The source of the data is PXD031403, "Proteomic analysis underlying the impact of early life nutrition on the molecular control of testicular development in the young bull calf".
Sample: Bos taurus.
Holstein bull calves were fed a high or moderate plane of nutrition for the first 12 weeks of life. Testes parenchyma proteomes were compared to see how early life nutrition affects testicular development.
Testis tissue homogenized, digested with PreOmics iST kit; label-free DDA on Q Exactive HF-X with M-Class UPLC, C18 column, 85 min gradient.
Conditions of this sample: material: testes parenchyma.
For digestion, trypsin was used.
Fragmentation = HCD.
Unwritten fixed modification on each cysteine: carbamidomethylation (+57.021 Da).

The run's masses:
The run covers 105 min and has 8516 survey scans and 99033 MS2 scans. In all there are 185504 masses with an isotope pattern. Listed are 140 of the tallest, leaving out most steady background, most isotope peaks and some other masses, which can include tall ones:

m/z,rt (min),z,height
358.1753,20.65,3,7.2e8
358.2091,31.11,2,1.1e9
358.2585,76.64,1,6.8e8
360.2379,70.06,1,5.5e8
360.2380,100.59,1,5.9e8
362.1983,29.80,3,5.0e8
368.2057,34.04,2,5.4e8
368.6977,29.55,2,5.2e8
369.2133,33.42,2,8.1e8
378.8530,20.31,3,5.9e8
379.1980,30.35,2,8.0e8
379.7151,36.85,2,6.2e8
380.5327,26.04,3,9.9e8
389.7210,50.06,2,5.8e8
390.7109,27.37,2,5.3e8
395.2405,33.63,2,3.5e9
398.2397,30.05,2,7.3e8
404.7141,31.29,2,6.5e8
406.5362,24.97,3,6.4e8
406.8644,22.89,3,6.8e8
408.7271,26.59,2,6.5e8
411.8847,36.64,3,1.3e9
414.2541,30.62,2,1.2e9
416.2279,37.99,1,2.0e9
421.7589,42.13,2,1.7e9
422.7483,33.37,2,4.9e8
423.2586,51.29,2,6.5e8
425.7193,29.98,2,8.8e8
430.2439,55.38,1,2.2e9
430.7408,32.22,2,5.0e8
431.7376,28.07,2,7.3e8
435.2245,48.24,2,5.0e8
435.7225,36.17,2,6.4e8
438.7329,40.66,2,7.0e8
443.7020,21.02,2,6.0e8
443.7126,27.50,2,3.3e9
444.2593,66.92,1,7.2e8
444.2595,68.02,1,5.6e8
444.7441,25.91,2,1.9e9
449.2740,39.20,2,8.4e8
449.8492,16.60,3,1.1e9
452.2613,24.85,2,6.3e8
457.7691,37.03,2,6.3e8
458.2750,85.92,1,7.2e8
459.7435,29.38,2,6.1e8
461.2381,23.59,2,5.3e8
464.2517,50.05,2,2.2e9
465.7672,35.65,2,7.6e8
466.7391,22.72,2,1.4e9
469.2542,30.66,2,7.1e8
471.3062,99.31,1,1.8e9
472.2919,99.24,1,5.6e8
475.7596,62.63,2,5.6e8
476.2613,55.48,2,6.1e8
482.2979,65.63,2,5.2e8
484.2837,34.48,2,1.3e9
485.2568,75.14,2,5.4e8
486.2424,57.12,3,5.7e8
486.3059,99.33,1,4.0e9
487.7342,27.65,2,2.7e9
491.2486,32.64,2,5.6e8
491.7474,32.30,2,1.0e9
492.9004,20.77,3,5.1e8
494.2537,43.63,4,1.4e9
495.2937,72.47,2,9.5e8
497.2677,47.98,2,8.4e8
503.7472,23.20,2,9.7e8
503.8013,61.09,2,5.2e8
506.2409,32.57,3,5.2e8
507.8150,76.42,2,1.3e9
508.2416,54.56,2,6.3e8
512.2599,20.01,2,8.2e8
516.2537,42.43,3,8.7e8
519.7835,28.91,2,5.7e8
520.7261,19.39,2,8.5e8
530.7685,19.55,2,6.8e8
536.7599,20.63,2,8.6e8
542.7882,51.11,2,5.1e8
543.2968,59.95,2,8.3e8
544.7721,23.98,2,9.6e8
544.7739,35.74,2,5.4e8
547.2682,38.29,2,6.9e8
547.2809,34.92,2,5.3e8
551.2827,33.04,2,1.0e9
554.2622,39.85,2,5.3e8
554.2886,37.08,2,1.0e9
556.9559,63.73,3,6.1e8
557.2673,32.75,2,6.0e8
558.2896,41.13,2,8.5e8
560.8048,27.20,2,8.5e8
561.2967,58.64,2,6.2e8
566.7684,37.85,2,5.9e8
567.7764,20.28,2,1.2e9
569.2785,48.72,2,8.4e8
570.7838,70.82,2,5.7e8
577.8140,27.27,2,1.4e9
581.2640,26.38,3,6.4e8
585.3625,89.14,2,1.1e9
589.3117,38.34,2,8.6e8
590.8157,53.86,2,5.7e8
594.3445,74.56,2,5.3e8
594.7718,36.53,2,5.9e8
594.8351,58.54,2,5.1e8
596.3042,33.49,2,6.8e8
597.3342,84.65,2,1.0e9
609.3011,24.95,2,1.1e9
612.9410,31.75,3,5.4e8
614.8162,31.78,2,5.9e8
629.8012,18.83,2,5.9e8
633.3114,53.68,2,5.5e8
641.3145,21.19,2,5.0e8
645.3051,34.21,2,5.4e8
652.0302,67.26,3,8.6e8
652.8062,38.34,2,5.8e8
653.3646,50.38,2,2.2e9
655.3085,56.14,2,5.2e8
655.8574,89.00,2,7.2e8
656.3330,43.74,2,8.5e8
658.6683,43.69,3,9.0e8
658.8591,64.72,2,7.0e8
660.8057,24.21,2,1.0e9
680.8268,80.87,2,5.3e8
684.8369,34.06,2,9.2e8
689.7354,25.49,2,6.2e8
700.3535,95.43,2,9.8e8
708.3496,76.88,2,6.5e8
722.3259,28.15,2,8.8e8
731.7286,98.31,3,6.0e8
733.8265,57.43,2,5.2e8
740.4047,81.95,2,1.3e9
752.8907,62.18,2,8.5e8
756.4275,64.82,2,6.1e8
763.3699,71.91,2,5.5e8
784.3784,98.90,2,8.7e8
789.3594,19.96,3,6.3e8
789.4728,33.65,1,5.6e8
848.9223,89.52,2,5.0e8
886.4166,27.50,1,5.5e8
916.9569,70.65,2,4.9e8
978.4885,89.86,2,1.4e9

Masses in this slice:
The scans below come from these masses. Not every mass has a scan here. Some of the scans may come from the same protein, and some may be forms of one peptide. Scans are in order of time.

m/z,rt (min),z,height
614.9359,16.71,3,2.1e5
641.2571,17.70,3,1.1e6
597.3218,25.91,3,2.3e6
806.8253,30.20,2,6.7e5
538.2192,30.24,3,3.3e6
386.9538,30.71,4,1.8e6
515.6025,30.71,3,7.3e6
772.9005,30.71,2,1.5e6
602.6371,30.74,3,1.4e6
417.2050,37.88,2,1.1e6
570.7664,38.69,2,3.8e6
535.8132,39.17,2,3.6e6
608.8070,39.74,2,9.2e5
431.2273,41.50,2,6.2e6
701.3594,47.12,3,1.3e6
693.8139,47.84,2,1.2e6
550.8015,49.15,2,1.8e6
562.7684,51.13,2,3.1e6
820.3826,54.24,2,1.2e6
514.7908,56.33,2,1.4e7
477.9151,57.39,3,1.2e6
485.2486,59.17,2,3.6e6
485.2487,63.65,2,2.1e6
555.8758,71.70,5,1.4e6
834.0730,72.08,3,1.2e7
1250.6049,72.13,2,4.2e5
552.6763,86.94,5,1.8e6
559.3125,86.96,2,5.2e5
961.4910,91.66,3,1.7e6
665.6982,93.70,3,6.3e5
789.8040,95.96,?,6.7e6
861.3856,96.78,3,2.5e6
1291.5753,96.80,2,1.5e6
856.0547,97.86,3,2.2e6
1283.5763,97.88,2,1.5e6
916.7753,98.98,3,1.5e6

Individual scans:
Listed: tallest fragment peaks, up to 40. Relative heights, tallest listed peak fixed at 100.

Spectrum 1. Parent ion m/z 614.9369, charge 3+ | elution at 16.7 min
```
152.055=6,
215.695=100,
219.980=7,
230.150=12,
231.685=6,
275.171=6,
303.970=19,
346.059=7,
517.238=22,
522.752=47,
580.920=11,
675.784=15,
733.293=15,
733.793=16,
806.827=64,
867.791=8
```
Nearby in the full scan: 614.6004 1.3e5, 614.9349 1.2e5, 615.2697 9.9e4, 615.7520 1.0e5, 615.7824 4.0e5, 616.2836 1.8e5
Peptide call: TKFDSDDERDENGASR isolated at M+1 (90%)
Source protein: Lupus La protein homolog (SSB, P10881)
Fragment annotation: 517.238 (y9^2); 675.784 (y12^2); 733.293 (y13^2); 806.827 (y14^2); 580.920 (y15^3); 230.150 (b2); 733.793 (y13^2 13C)

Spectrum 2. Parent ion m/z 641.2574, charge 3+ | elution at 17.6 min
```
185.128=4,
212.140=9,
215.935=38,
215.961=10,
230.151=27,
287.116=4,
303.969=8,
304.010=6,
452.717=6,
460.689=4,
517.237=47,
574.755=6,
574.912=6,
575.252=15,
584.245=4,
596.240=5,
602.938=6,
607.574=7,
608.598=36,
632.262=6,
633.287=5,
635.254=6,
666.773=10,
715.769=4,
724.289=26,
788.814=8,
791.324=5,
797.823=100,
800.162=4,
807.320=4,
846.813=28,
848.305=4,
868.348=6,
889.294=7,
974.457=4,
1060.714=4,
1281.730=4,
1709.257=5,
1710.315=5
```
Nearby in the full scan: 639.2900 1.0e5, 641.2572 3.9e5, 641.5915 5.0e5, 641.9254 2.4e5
Peptide call: TKFDS[Phospho]DDERDENGASR (99%)
Source protein: Lupus La protein homolog (SSB, P10881)
Fragment annotation: 633.287 (y6); 452.717 (y8^2); 517.237 (y9^2); 574.755 (y10^2); 632.262 (y11^2); 715.769 (y12^2); 846.813 (y14^2); 607.574 (y15^3); 230.151 (b2); 889.294 (b7); 666.773 (y12-98^2); 724.289 (y13-98^2); 797.823 (y14-98^2); 212.140 (b2-18); 791.324 (b7-98); 460.689 (b8-98^2); 596.240 (b10-98^2); 608.598 (p-98^3); 635.254 (p-18^3)

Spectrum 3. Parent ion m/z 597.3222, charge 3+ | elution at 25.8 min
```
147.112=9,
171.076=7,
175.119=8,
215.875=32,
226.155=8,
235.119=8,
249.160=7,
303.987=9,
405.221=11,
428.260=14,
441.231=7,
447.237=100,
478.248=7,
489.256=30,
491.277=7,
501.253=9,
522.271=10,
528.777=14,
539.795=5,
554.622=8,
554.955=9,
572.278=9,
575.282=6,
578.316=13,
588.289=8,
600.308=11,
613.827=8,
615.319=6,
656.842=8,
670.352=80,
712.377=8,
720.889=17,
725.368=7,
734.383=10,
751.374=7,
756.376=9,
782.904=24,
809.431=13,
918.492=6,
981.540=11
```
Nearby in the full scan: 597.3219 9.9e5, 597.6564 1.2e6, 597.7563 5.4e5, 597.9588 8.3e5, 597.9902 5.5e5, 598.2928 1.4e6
Peptide call: unidentified

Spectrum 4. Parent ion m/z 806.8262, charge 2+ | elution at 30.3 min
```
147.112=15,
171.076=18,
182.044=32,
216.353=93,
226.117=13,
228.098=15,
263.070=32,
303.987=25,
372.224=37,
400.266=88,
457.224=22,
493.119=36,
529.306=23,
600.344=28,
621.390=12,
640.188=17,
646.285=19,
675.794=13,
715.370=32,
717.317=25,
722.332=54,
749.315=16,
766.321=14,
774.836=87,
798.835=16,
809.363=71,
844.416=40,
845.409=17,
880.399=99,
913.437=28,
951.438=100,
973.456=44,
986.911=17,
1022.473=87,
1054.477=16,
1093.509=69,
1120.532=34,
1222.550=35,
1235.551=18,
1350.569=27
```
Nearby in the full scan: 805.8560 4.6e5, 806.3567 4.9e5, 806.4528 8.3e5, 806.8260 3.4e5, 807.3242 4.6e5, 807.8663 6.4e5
Peptide call: DM[Oxidation]DDFEEDAEPRK (99%)
Source protein: 45 kDa calcium-binding protein (SDF4, Q3ZBZ1)
Fragment annotation: 147.112 (y1); 400.266 (y3); 529.306 (y4); 600.344 (y5); 715.370 (y6); 844.416 (y7); 973.456 (y8); 1120.532 (y9); 1235.551 (y10); 1350.569 (y11); 675.794 (y11^2); 749.315 (y12^2); 263.070 (b2); 493.119 (b4); 640.188 (b5)

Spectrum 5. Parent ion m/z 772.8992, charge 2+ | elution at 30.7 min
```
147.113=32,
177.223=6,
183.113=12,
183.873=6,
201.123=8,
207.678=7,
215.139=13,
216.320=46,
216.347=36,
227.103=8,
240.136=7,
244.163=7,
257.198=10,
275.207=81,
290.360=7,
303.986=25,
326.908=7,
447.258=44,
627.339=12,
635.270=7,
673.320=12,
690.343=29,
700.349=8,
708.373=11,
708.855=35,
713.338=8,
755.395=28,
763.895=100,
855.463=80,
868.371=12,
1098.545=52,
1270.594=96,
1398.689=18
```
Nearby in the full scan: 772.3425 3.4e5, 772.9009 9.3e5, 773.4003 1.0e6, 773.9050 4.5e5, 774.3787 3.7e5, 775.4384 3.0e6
Peptide call: EIIRDLDQDGDKK (99%)
Source protein: 45 kDa calcium-binding protein (SDF4, Q3ZBZ1)
Fragment annotation: 147.113 (y1); 275.207 (y2); 447.258 (y4); 690.343 (y6); 708.373 (y12^2); 627.339 (b5); 855.463 (b7); 1098.545 (b9); 1270.594 (b11); 1398.689 (b12); 257.198 (y2-18); 673.320 (y6-17); 215.139 (a2); 763.895 (p-18^2)

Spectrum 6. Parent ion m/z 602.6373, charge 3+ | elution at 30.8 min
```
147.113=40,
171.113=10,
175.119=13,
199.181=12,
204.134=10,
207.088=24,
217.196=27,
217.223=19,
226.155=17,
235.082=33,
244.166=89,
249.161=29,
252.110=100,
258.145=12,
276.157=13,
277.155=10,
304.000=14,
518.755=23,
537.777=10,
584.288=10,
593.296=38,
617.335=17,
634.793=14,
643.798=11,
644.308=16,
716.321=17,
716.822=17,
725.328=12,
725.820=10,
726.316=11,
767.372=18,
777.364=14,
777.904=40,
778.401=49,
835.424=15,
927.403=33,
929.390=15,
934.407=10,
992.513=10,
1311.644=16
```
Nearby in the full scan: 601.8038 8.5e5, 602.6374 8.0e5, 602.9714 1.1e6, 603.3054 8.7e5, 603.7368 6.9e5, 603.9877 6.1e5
Peptide call: HNPAVTGHQEQSYLPK (90%)
Source protein: La ribonucleoprotein 4 (LARP4, F1MHD9)
Fragment annotation: 147.113 (y1); 244.166 (y2); 992.513 (y8); 777.904 (y14^2); 252.110 (b2); 643.798 (b12^2); 725.328 (b13^2); 226.155 (y2-18); 235.082 (b2-17); 634.793 (b12-18^2); 716.321 (b13-18^2); 716.822 (b13-17^2); 171.113 (int. AV); 249.161 (int. YL-28); 258.145 (int. VTG); 277.155 (int. YL); 778.401 (y14^2 13C)

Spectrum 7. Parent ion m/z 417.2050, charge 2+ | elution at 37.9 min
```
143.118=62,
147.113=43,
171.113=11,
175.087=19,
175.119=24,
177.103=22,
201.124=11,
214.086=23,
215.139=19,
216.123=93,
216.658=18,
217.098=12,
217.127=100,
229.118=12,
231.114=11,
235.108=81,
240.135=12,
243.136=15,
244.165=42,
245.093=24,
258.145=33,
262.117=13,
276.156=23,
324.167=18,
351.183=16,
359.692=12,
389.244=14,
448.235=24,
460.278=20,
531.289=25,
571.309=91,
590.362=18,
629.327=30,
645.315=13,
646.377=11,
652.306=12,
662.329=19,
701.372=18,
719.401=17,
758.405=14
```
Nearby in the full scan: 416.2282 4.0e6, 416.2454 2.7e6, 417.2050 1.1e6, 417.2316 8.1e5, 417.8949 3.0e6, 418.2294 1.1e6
Peptide call: unassigned

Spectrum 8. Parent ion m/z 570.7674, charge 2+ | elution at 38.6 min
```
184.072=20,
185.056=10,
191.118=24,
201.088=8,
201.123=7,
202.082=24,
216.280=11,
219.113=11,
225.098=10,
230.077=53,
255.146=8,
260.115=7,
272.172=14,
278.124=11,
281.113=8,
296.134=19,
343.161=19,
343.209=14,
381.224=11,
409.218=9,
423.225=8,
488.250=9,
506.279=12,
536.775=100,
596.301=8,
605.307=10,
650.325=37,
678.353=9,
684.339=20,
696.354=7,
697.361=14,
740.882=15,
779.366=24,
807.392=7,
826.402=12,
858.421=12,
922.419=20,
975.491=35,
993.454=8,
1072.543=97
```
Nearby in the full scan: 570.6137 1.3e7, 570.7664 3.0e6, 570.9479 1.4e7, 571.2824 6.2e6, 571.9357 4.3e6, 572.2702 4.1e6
Peptide call: FADEAAM[Oxidation]LEK (90%)
Source protein: Prolyl-tRNA synthetase associated domain-containing protein 1 (PRORSD1, A1A4Q2)
Fragment annotation: 678.353 (y6); 807.392 (y7); 922.419 (y8); 993.454 (y9); 219.113 (b2); 858.421 (y8-64); 191.118 (a2)
Looks chimeric with: NDIASHPPVEGSYAPR [z=3] - 230.077 (b2); 272.172 (y2); 343.161 (b3); 343.209 (y3); 650.325 (y6); 779.366 (y7); 975.491 (y9); 1072.543 (y10)

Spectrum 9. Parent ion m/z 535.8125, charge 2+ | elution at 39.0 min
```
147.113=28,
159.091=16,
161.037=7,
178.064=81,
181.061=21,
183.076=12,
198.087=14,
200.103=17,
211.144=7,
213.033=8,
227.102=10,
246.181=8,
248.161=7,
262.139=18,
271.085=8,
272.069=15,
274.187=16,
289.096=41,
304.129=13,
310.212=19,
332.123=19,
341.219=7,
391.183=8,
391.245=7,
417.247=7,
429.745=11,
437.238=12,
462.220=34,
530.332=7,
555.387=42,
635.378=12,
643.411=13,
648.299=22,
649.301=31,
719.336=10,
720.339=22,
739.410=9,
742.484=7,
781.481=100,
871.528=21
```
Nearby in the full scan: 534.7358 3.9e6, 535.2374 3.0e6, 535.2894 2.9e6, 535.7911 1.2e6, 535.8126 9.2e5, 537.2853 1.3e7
Peptide call: AQEVLLAAQK (90%)
Source protein: Small ribosomal subunit protein bS16m (MRPS16, P82915)
Fragment annotation: 147.113 (y1); 417.247 (y4); 530.332 (y5); 643.411 (y6); 742.484 (y7); 871.528 (y8); 200.103 (b2); 183.076 (b2-17)
Looks chimeric with: EGYAWAEDK [z=2] - 262.139 (y2); 391.183 (y3); 462.220 (y4); 648.299 (y5); 719.336 (y6)

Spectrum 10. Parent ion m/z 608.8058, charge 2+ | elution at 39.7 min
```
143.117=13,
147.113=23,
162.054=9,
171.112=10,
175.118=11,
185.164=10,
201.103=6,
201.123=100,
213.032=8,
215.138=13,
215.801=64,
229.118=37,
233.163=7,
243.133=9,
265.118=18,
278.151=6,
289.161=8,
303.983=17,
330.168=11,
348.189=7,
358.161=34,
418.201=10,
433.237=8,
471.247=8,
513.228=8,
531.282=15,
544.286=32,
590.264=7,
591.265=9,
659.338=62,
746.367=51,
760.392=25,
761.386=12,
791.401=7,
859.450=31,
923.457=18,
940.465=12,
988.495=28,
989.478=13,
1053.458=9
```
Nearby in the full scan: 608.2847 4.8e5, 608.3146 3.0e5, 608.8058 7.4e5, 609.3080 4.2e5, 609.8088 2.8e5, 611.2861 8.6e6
Peptide call: DIELSPEAQSK (99%)
Source protein: Monofunctional C1-tetrahydrofolate synthase, mitochondrial (MTHFD1L, Q0VCR7)
Fragment annotation: 147.113 (y1); 433.237 (y4); 659.338 (y6); 330.168 (y6^2); 746.367 (y7); 859.450 (y8); 988.495 (y9); 229.118 (b2); 358.161 (b3); 471.247 (b4); 201.123 (a2); 215.138 (int. IE-28); 243.133 (int. IE); 513.228 (int. PEAQS)

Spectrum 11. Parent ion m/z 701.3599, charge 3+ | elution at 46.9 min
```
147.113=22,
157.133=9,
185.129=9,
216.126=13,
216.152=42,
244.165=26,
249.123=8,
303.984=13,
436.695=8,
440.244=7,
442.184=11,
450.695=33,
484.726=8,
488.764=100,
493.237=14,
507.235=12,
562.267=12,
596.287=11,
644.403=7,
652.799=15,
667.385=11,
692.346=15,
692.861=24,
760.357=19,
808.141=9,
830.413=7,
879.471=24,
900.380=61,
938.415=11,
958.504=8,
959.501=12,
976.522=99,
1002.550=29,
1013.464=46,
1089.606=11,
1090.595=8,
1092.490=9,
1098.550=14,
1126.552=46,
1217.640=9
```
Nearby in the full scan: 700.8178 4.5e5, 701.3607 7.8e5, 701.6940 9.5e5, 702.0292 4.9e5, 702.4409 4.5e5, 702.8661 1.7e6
Peptide call: AGNREENEILPPDHLNGVK (90%)
Source protein: 45 kDa calcium-binding protein (SDF4, Q3ZBZ1)
Fragment annotation: 147.113 (y1); 667.385 (y6); 879.471 (y8); 976.522 (y9); 488.764 (y9^2); 1089.606 (y10); 900.380 (b8); 450.695 (b8^2); 1013.464 (b9); 507.235 (b9^2); 1126.552 (b10); 958.504 (y9-18); 959.501 (y9-17); 442.184 (b8-17^2); 1098.550 (a10)

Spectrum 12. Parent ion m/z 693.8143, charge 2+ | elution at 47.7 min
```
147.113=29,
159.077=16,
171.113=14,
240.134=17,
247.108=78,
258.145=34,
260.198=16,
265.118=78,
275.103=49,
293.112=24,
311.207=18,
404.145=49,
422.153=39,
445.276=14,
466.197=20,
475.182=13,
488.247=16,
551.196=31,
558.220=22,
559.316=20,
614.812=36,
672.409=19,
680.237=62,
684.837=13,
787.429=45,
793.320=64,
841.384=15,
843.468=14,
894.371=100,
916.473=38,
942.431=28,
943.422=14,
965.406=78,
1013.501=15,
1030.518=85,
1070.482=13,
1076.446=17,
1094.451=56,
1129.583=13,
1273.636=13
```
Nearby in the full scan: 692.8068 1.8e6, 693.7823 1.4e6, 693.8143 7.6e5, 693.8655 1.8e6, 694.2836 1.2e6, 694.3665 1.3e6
Peptide call: none found

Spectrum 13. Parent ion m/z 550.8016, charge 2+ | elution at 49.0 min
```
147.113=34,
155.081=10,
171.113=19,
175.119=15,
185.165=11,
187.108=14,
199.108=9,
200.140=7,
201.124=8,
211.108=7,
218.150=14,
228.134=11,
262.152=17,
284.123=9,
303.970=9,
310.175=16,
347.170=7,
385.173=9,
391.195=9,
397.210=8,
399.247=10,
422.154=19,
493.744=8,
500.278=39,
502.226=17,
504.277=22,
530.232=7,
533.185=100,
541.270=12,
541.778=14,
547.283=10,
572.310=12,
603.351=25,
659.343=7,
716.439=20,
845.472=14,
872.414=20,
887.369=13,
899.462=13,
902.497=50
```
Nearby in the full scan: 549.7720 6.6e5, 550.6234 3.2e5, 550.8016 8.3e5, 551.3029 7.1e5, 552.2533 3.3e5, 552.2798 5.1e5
Peptide call: TPGELVLESR (99%)
Source protein: La ribonucleoprotein 4 (LARP4, F1MHD9)
Fragment annotation: 175.119 (y1); 262.152 (y2); 391.195 (y3); 504.277 (y4); 603.351 (y5); 716.439 (y6); 845.472 (y7); 902.497 (y8); 500.278 (y9^2); 199.108 (b2); 385.173 (b4); 171.113 (a2); 228.134 (a3); 284.123 (int. PGE); 397.210 (int. PGEL)

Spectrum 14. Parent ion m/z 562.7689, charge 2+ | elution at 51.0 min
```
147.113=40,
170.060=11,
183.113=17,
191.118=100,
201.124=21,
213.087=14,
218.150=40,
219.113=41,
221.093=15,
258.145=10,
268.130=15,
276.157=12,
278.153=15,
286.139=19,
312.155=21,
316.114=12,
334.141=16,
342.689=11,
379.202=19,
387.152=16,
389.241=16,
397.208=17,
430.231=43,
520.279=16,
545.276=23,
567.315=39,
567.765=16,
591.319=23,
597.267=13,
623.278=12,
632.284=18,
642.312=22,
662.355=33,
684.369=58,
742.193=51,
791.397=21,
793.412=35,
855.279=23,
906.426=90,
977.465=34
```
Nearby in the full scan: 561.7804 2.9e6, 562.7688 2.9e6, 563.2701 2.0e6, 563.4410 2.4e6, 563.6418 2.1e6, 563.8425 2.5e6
Compared with scan 8, the neutral mass is about 16.00 Da lighter. Shared peaks include that scan's b2. Shifted by that mass: that scan's y6 to 662.355, y7 to 791.397, y8 to 906.426, y9 to 977.465.
Peptide call: FADEAAMLEK (99%)
Source protein: Prolyl-tRNA synthetase associated domain-containing protein 1 (PRORSD1, A1A4Q2)
Fragment annotation: 147.113 (y1); 276.157 (y2); 389.241 (y3); 520.279 (y4); 591.319 (y5); 662.355 (y6); 791.397 (y7); 906.426 (y8); 977.465 (y9); 219.113 (b2); 334.141 (b3); 258.145 (y2-18); 191.118 (a2); 316.114 (int. ADE); 387.152 (int. ADEA)

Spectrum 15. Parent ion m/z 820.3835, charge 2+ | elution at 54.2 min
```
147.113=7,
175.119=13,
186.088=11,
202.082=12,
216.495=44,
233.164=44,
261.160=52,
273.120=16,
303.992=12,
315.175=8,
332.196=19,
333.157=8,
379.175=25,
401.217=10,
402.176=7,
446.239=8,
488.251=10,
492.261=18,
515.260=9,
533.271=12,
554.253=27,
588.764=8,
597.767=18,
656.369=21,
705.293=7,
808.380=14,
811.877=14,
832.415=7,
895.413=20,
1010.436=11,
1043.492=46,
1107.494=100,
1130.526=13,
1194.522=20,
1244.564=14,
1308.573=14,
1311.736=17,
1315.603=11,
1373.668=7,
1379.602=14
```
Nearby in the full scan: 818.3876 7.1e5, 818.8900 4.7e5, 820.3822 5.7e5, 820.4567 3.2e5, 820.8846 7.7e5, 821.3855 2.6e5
Peptide call: IFANSPDSGCVLGM[Oxidation]R (99%)
Source protein: ATP-dependent 6-phosphofructokinase, muscle type (PFKM, Q0IIG5)
Fragment annotation: 175.119 (y1); 379.175 (y3); 492.261 (y4); 808.380 (y7); 895.413 (y8); 1010.436 (y9); 1107.494 (y10); 554.253 (y10^2); 1194.522 (y11); 597.767 (y11^2); 1308.573 (y12); 1379.602 (y13); 261.160 (b2); 332.196 (b3); 446.239 (b4); 533.271 (b5); 315.175 (y3-64); 1043.492 (y10-64); 1130.526 (y11-64); 588.764 (y11-18^2); 1315.603 (y13-64); 515.260 (b5-18); 1244.564 (b12-17); 233.164 (a2); 811.877 (p-17^2); 186.088 (int. AN); 202.082 (int. NS); 273.120 (int. ANS); 333.157 (int. FAN)

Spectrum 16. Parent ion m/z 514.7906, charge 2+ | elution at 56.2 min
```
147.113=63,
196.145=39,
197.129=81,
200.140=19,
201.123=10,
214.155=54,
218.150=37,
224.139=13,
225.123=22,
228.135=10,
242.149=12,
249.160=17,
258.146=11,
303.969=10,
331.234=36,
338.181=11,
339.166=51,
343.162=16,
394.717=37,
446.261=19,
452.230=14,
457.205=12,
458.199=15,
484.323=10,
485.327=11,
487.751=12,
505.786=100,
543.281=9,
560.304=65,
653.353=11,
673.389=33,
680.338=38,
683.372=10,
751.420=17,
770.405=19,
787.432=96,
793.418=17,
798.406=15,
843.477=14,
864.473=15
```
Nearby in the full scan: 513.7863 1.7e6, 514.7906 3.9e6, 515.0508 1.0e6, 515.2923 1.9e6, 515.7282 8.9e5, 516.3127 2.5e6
Peptide call: QINLNDLAK (99%)
Source protein: Prolyl-tRNA synthetase associated domain-containing protein 1 (PRORSD1, A1A4Q2)
Fragment annotation: 147.113 (y1); 218.150 (y2); 331.234 (y3); 446.261 (y4); 560.304 (y5); 673.389 (y6); 787.432 (y7); 242.149 (b2); 200.140 (y2-18); 201.123 (y2-17); 543.281 (y5-17); 770.405 (y7-17); 224.139 (b2-18); 225.123 (b2-17); 338.181 (b3-18); 339.166 (b3-17); 680.338 (b6-18); 793.418 (b7-18); 214.155 (a2); 505.786 (p-18^2); 228.135 (int. IN); 343.162 (int. LND); 457.205 (int. NLND)

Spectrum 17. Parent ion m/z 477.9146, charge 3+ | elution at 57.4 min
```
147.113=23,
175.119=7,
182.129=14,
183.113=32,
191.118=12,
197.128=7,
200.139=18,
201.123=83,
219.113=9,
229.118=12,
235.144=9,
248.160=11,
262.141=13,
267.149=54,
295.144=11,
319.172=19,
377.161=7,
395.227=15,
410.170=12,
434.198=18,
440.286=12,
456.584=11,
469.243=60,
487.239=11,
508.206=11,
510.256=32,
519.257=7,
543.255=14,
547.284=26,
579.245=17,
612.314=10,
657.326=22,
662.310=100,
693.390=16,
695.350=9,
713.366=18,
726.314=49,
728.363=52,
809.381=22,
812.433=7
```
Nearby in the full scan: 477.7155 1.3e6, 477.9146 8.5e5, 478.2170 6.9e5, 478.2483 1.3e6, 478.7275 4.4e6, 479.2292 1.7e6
Peptide call: M[Oxidation]LVVHDGFEGLAK (60%)
Source protein: ATP-dependent 6-phosphofructokinase, muscle type (PFKM, Q0IIG5), if the peptide is right
Fragment annotation: 147.113 (y1); 487.239 (y9^2); 200.139 (y2-18); 201.123 (y2-17); 197.128 (b2-64); 456.584 (p-64^3)
Looks chimeric with: FFDIDSGR [z=2] - 175.119 (y1); 295.144 (b2); 319.172 (y3); 410.170 (b3); 434.198 (y4); 547.284 (y5); 662.310 (y6); 809.381 (y7)

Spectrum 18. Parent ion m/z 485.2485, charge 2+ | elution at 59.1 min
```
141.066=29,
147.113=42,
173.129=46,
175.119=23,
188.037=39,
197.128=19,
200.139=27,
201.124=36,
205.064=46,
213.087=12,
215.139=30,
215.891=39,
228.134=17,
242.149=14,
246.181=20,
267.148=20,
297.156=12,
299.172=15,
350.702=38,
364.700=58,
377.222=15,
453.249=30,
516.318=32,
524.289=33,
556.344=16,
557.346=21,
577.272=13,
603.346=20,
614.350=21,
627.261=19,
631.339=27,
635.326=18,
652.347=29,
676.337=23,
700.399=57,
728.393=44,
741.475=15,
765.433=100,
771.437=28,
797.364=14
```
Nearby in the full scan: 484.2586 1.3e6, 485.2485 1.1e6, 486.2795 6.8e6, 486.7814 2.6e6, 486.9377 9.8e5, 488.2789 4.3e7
Peptide call: GM[Oxidation]LQFMVK (99%)
Source protein: 45 kDa calcium-binding protein (SDF4, Q3ZBZ1)
Fragment annotation: 147.113 (y1); 246.181 (y2); 377.222 (y3); 524.289 (y4); 652.347 (y5); 765.433 (y6); 205.064 (b2); 635.326 (y5-17); 141.066 (b2-64); 453.249 (p-64^2)

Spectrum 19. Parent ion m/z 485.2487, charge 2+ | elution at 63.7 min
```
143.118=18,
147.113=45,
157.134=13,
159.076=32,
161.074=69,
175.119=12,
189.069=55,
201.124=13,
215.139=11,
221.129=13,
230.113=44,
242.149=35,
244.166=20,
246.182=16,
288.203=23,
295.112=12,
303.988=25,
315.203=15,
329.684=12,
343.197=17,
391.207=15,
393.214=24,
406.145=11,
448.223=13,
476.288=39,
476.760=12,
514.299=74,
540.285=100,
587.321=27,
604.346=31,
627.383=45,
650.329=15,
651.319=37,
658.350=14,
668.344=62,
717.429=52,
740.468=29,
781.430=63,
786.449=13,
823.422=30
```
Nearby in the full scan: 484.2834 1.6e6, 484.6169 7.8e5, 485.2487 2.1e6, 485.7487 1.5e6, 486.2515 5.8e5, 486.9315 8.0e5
Peptide call: GMLQFM[Oxidation]VK (99%)
Source protein: 45 kDa calcium-binding protein (SDF4, Q3ZBZ1)
Fragment annotation: 147.113 (y1); 246.182 (y2); 393.214 (y3); 540.285 (y4); 668.344 (y5); 781.430 (y6); 189.069 (b2); 476.288 (y4-64); 604.346 (y5-64); 651.319 (y5-17); 717.429 (y6-64); 448.223 (y7-17^2); 161.074 (a2); 242.149 (int. LQ); 295.112 (int. FM[Oxidation])
Looks chimeric with: TGAIIPELR [z=2] - 159.076 (b2); 175.119 (y1); 230.113 (b3); 288.203 (y2); 343.197 (b4); 514.299 (y4); 627.383 (y5); 740.468 (y6)

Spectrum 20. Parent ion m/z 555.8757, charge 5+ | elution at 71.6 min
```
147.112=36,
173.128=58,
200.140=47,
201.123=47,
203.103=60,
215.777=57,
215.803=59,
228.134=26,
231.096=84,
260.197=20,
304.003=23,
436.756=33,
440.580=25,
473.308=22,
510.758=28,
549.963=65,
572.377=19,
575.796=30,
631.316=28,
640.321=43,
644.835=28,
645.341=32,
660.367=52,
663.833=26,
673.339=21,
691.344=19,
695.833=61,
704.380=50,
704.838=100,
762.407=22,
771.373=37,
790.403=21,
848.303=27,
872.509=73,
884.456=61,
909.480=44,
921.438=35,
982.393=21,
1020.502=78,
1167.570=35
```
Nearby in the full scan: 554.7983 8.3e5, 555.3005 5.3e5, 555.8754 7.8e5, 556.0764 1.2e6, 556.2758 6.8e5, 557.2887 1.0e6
Peptide call: TEVVEHPEVFTVEEMM[Oxidation]PHIQHLK (45%) or TEVVEHPEVFTVEEM[Oxidation]MPHIQHLK (40%)
Same sequence; the site is what is uncertain.
Source protein: Prolyl-tRNA synthetase associated domain-containing protein 1 (PRORSD1, A1A4Q2)
Fragment annotation, taking the likeliest candidate: 147.112 (y1); 260.197 (y2); 872.509 (y7); 436.756 (y7^2); 575.796 (y9^2); 640.321 (y10^2); 704.838 (y11^2); 231.096 (b2); 921.438 (b8); 1020.502 (b9); 510.758 (b9^2); 1167.570 (b10); 631.316 (y10-18^2); 695.833 (y11-18^2); 203.103 (a2); 173.128 (int. TV-28); 201.123 (int. TV)

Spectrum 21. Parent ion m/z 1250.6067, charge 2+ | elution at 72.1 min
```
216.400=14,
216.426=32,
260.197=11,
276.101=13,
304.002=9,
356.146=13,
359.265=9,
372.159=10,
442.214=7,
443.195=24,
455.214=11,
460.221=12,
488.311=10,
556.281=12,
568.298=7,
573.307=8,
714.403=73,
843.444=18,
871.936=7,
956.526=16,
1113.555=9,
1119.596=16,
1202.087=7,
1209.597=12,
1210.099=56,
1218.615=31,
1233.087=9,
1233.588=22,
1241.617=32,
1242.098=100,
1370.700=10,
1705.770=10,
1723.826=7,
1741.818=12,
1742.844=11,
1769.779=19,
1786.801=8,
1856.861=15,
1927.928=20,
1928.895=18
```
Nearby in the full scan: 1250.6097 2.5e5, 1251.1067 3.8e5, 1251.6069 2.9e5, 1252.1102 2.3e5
Peptide call: QM[Oxidation]IAIADENQNHYLEPEEVLK (99%)
Source protein: 45 kDa calcium-binding protein (SDF4, Q3ZBZ1)
Fragment annotation: 260.197 (y2); 359.265 (y3); 488.311 (y4); 714.403 (y6); 843.444 (y7); 956.526 (y8); 1119.596 (y9); 1370.700 (y11); 1741.818 (y14); 1856.861 (y15); 1927.928 (y16); 276.101 (b2); 460.221 (b4); 573.307 (b5); 1786.801 (b15); 1723.826 (y14-18); 372.159 (b3-17); 442.214 (b4-18); 443.195 (b4-17); 556.281 (b5-17); 1769.779 (b15-17); 1241.617 (p-18^2); 1242.098 (p-17^2); 356.146 (int. EPE); 455.214 (int. PEEV); 568.298 (int. PEEVL)

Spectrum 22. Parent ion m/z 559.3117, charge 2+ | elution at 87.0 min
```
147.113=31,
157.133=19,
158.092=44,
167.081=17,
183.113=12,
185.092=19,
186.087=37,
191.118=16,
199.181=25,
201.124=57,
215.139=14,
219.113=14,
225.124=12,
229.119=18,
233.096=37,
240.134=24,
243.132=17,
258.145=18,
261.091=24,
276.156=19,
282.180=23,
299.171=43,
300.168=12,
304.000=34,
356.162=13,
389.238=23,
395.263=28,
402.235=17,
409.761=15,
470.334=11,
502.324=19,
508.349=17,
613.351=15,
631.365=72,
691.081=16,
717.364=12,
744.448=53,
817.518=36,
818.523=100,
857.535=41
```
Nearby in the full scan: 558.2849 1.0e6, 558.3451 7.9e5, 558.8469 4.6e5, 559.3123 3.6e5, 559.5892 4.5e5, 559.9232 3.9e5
Peptide call: EMLIEIIEK (99%)
Source protein: AP-3 complex subunit beta-1 (AP3B1, Q32PG1)
Fragment annotation: 147.113 (y1); 276.156 (y2); 389.238 (y3); 502.324 (y4); 631.365 (y5); 744.448 (y6); 857.535 (y7); 261.091 (b2); 258.145 (y2-18); 613.351 (y5-18); 356.162 (b3-18); 233.096 (a2)

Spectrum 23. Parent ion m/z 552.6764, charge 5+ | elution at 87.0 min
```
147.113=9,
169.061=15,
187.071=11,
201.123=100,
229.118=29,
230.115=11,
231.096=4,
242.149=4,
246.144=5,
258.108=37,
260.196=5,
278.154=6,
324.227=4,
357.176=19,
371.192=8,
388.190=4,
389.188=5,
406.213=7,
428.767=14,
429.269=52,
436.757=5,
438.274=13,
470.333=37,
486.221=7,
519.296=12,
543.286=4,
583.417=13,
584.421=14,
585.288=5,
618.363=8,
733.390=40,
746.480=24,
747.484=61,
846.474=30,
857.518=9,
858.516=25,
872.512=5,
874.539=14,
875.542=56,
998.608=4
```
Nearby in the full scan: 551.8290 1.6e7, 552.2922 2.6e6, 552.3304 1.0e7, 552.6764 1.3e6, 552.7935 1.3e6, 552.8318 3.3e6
Peptide call: TEVVEHPEVFTVEEMMPHIQHLK (60%)
Source protein: Prolyl-tRNA synthetase associated domain-containing protein 1 (PRORSD1, A1A4Q2), if the peptide is right
Fragment annotation: 147.113 (y1); 260.196 (y2); 872.512 (y7); 436.757 (y7^2); 231.096 (b2)
Looks chimeric with: DIQYLPLIK [z=2] - 229.118 (b2); 357.176 (b3); 470.333 (y4); 583.417 (y5); 746.480 (y6); 874.539 (y7)

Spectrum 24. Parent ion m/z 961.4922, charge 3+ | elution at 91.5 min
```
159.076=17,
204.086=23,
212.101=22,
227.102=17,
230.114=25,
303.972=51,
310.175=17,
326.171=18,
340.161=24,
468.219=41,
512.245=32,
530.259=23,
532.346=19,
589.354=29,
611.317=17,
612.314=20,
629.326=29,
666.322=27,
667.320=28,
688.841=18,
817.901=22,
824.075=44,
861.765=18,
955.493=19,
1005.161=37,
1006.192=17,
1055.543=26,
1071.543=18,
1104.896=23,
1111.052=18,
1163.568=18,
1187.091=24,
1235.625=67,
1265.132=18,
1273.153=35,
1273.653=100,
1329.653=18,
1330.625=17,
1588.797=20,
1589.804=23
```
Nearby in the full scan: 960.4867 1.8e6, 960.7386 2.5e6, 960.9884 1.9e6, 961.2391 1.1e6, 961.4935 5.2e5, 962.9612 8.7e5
Peptide call: LGIEPSTDHYYQVSDIRDALVTVYK (60%)
Source protein: RNASET2 protein (RNASET2, Q0III8), if the peptide is right
Fragment annotation: 310.175 (y2); 589.354 (y10^2); 1235.625 (y21^2); 1187.091 (b21^2); 955.493 (p-18^3)

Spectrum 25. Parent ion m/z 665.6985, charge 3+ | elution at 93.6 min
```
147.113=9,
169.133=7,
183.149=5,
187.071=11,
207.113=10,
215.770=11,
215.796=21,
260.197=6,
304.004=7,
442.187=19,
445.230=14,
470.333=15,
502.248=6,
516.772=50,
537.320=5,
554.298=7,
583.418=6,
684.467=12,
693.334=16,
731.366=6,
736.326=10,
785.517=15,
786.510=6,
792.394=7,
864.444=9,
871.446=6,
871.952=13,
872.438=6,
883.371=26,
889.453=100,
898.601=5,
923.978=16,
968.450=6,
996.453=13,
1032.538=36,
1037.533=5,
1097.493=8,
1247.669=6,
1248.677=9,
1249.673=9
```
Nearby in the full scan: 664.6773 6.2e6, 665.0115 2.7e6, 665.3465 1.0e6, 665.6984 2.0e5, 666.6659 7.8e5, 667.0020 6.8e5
Peptide call: EHPFLTNEELTTLPIIK (90%)
Source protein: Tyrosine-protein phosphatase non-receptor type 13 (Q28006)
Fragment annotation: 147.113 (y1); 260.197 (y2); 470.333 (y4); 583.418 (y5); 684.467 (y6); 785.517 (y7); 898.601 (y8); 968.450 (b8); 1097.493 (b9)

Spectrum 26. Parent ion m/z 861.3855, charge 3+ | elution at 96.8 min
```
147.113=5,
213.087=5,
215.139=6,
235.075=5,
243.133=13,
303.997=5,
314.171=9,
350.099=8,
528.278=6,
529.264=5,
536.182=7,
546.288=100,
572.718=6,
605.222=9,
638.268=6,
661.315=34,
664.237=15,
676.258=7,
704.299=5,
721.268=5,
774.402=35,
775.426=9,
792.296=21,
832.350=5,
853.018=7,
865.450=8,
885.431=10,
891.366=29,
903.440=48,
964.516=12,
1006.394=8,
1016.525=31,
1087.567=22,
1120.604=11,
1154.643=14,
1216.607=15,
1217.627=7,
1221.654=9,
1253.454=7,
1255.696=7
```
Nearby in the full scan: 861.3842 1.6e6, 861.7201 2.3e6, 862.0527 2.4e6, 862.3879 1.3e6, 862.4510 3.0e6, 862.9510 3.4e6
Peptide call: M[Oxidation]SDWQGAVDSCLEALEIDPSNTK (99%)
Source protein: Peptidyl-prolyl cis-trans isomerase D (PPID, P26882)
Fragment annotation: 147.113 (y1); 546.288 (y5); 661.315 (y6); 774.402 (y7); 903.440 (y8); 1016.525 (y9); 1087.567 (y10); 1216.607 (y11); 235.075 (b2); 350.099 (b3); 536.182 (b4); 664.237 (b5); 721.268 (b6); 792.296 (b7); 891.366 (b8); 1006.394 (b9); 1253.454 (b11); 528.278 (y5-18); 529.264 (y5-17); 885.431 (y8-18); 213.087 (int. DP); 215.139 (int. LE-28); 243.133 (int. LE); 314.171 (int. LEA)

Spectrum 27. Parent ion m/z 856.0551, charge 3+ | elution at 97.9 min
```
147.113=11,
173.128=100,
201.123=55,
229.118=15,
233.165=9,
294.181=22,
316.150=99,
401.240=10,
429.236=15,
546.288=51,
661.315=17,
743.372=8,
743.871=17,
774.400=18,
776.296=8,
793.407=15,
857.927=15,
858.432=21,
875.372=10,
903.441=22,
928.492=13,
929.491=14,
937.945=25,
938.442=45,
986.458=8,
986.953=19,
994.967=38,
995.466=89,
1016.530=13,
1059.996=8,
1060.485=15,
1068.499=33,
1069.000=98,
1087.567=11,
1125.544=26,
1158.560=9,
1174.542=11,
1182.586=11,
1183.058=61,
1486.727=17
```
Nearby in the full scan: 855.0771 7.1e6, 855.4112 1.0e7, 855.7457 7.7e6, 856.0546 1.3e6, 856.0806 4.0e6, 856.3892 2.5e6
Compared with scan 26, the neutral mass is about 15.99 Da lighter. Recurring here: scan 26's y1, y5, y6, y7, y8, y9 and y10. Shifted by that mass: scan 26's b7 to 776.296, b8 to 875.372.
Peptide call: MSDWQGAVDSCLEALEIDPSNTK (90%)
Source protein: Peptidyl-prolyl cis-trans isomerase D (PPID, P26882)
Fragment annotation: 147.113 (y1); 546.288 (y5); 661.315 (y6); 774.400 (y7); 903.441 (y8); 1016.530 (y9); 1087.567 (y10); 1174.542 (y21^2); 776.296 (b7); 875.372 (b8)

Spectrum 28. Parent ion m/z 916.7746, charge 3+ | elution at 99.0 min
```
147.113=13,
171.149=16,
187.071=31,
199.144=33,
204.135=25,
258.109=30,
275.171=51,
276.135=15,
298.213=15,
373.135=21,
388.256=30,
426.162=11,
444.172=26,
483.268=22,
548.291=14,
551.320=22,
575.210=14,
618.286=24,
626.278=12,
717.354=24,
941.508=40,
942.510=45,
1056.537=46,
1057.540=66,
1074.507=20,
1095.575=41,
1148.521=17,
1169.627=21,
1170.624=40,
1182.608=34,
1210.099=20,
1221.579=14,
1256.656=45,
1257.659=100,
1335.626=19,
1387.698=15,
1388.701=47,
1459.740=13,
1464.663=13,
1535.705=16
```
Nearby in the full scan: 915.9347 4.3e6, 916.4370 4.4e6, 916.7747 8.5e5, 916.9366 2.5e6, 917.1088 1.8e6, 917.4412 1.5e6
Peptide call: VYFHPM[Oxidation]TNAATM[Oxidation]GLSPEDFLTFVK (60%)
Source protein: Prolyl-tRNA synthetase associated domain-containing protein 1 (PRORSD1, A1A4Q2), if the peptide is right
Fragment annotation: 147.113 (y1); 1095.575 (y9); 548.291 (y9^2); 1182.608 (y10); 1148.521 (b10)
Looks chimeric with: GEADAMSLDGGYLYIAGK [z=2] - 187.071 (b2); 204.135 (y2); 258.109 (b3); 275.171 (y3); 373.135 (b4); 388.256 (y4); 444.172 (b5); 551.320 (y5); 575.210 (b6); 941.508 (y9); 1056.537 (y10); 1169.627 (y11); 1256.656 (y12); 1387.698 (y13)

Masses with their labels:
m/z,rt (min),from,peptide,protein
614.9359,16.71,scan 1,TKFDSDDERDENGASR isolated at M+1,SSB
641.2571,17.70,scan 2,TKFDS[Phospho]DDERDENGASR,SSB
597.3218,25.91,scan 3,unassigned,-
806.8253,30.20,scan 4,DM[Oxidation]DDFEEDAEPRK,SDF4
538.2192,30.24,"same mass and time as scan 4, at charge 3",DM[Oxidation]DDFEEDAEPRK,SDF4
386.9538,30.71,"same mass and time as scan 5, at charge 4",EIIRDLDQDGDKK,SDF4
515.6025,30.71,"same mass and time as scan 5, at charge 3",EIIRDLDQDGDKK,SDF4
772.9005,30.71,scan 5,EIIRDLDQDGDKK,SDF4
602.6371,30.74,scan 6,HNPAVTGHQEQSYLPK,LARP4
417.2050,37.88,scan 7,unassigned,-
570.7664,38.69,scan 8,FADEAAM[Oxidation]LEK,PRORSD1
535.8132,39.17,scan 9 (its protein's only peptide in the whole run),AQEVLLAAQK,MRPS16 (rests on one peptide)
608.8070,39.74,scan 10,DIELSPEAQSK,MTHFD1L
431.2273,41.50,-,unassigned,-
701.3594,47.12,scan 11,AGNREENEILPPDHLNGVK,SDF4
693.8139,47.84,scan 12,unassigned,-
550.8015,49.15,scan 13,TPGELVLESR,LARP4
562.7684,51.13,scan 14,FADEAAMLEK,PRORSD1
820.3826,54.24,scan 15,IFANSPDSGCVLGM[Oxidation]R,PFKM
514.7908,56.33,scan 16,QINLNDLAK,PRORSD1
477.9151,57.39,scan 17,M[Oxidation]LVVHDGFEGLAK (uncertain),"PFKM, if the peptide is right"
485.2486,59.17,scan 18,GM[Oxidation]LQFMVK,SDF4
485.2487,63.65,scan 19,GMLQFM[Oxidation]VK,SDF4
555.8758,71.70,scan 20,TEVVEHPEVFTVEEMM[Oxidation]PHIQHLK (site uncertain),PRORSD1
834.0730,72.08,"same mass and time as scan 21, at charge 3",QM[Oxidation]IAIADENQNHYLEPEEVLK,SDF4
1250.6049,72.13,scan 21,QM[Oxidation]IAIADENQNHYLEPEEVLK,SDF4
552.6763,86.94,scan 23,TEVVEHPEVFTVEEMMPHIQHLK (uncertain),"PRORSD1, if the peptide is right"
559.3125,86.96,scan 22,EMLIEIIEK,AP3B1
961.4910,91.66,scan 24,LGIEPSTDHYYQVSDIRDALVTVYK (uncertain),"RNASET2, if the peptide is right"
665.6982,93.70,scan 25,EHPFLTNEELTTLPIIK,Tyrosine-protein phosphatase non-receptor type 13 (Q28006)
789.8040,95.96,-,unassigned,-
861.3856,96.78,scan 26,M[Oxidation]SDWQGAVDSCLEALEIDPSNTK,PPID
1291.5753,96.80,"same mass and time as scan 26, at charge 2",M[Oxidation]SDWQGAVDSCLEALEIDPSNTK,PPID
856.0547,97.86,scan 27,MSDWQGAVDSCLEALEIDPSNTK,PPID
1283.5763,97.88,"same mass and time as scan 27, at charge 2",MSDWQGAVDSCLEALEIDPSNTK,PPID
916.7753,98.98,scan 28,VYFHPM[Oxidation]TNAATM[Oxidation]GLSPEDFLTFVK (uncertain),"PRORSD1, if the peptide is right"

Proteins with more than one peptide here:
- Scans 4, 5, 11, 18, 19 and 21: 5 peptides of 45 kDa calcium-binding protein (SDF4, Q3ZBZ1). These scans cover residues 41-59, 79-91, 225-245 and 314-334 of its 355 residues.
- Scans 6 and 13: 2 peptides of La ribonucleoprotein 4 (LARP4, F1MHD9). These scans cover residues 423-438 and 504-513 of its 735 residues.
- Scans 8, 14, 16 and 20: 3 peptides of Prolyl-tRNA synthetase associated domain-containing protein 1 (PRORSD1, A1A4Q2). These scans cover residues 21-43, 70-78 and 89-98 of its 171 residues. Scans 23 and 28 may belong here too.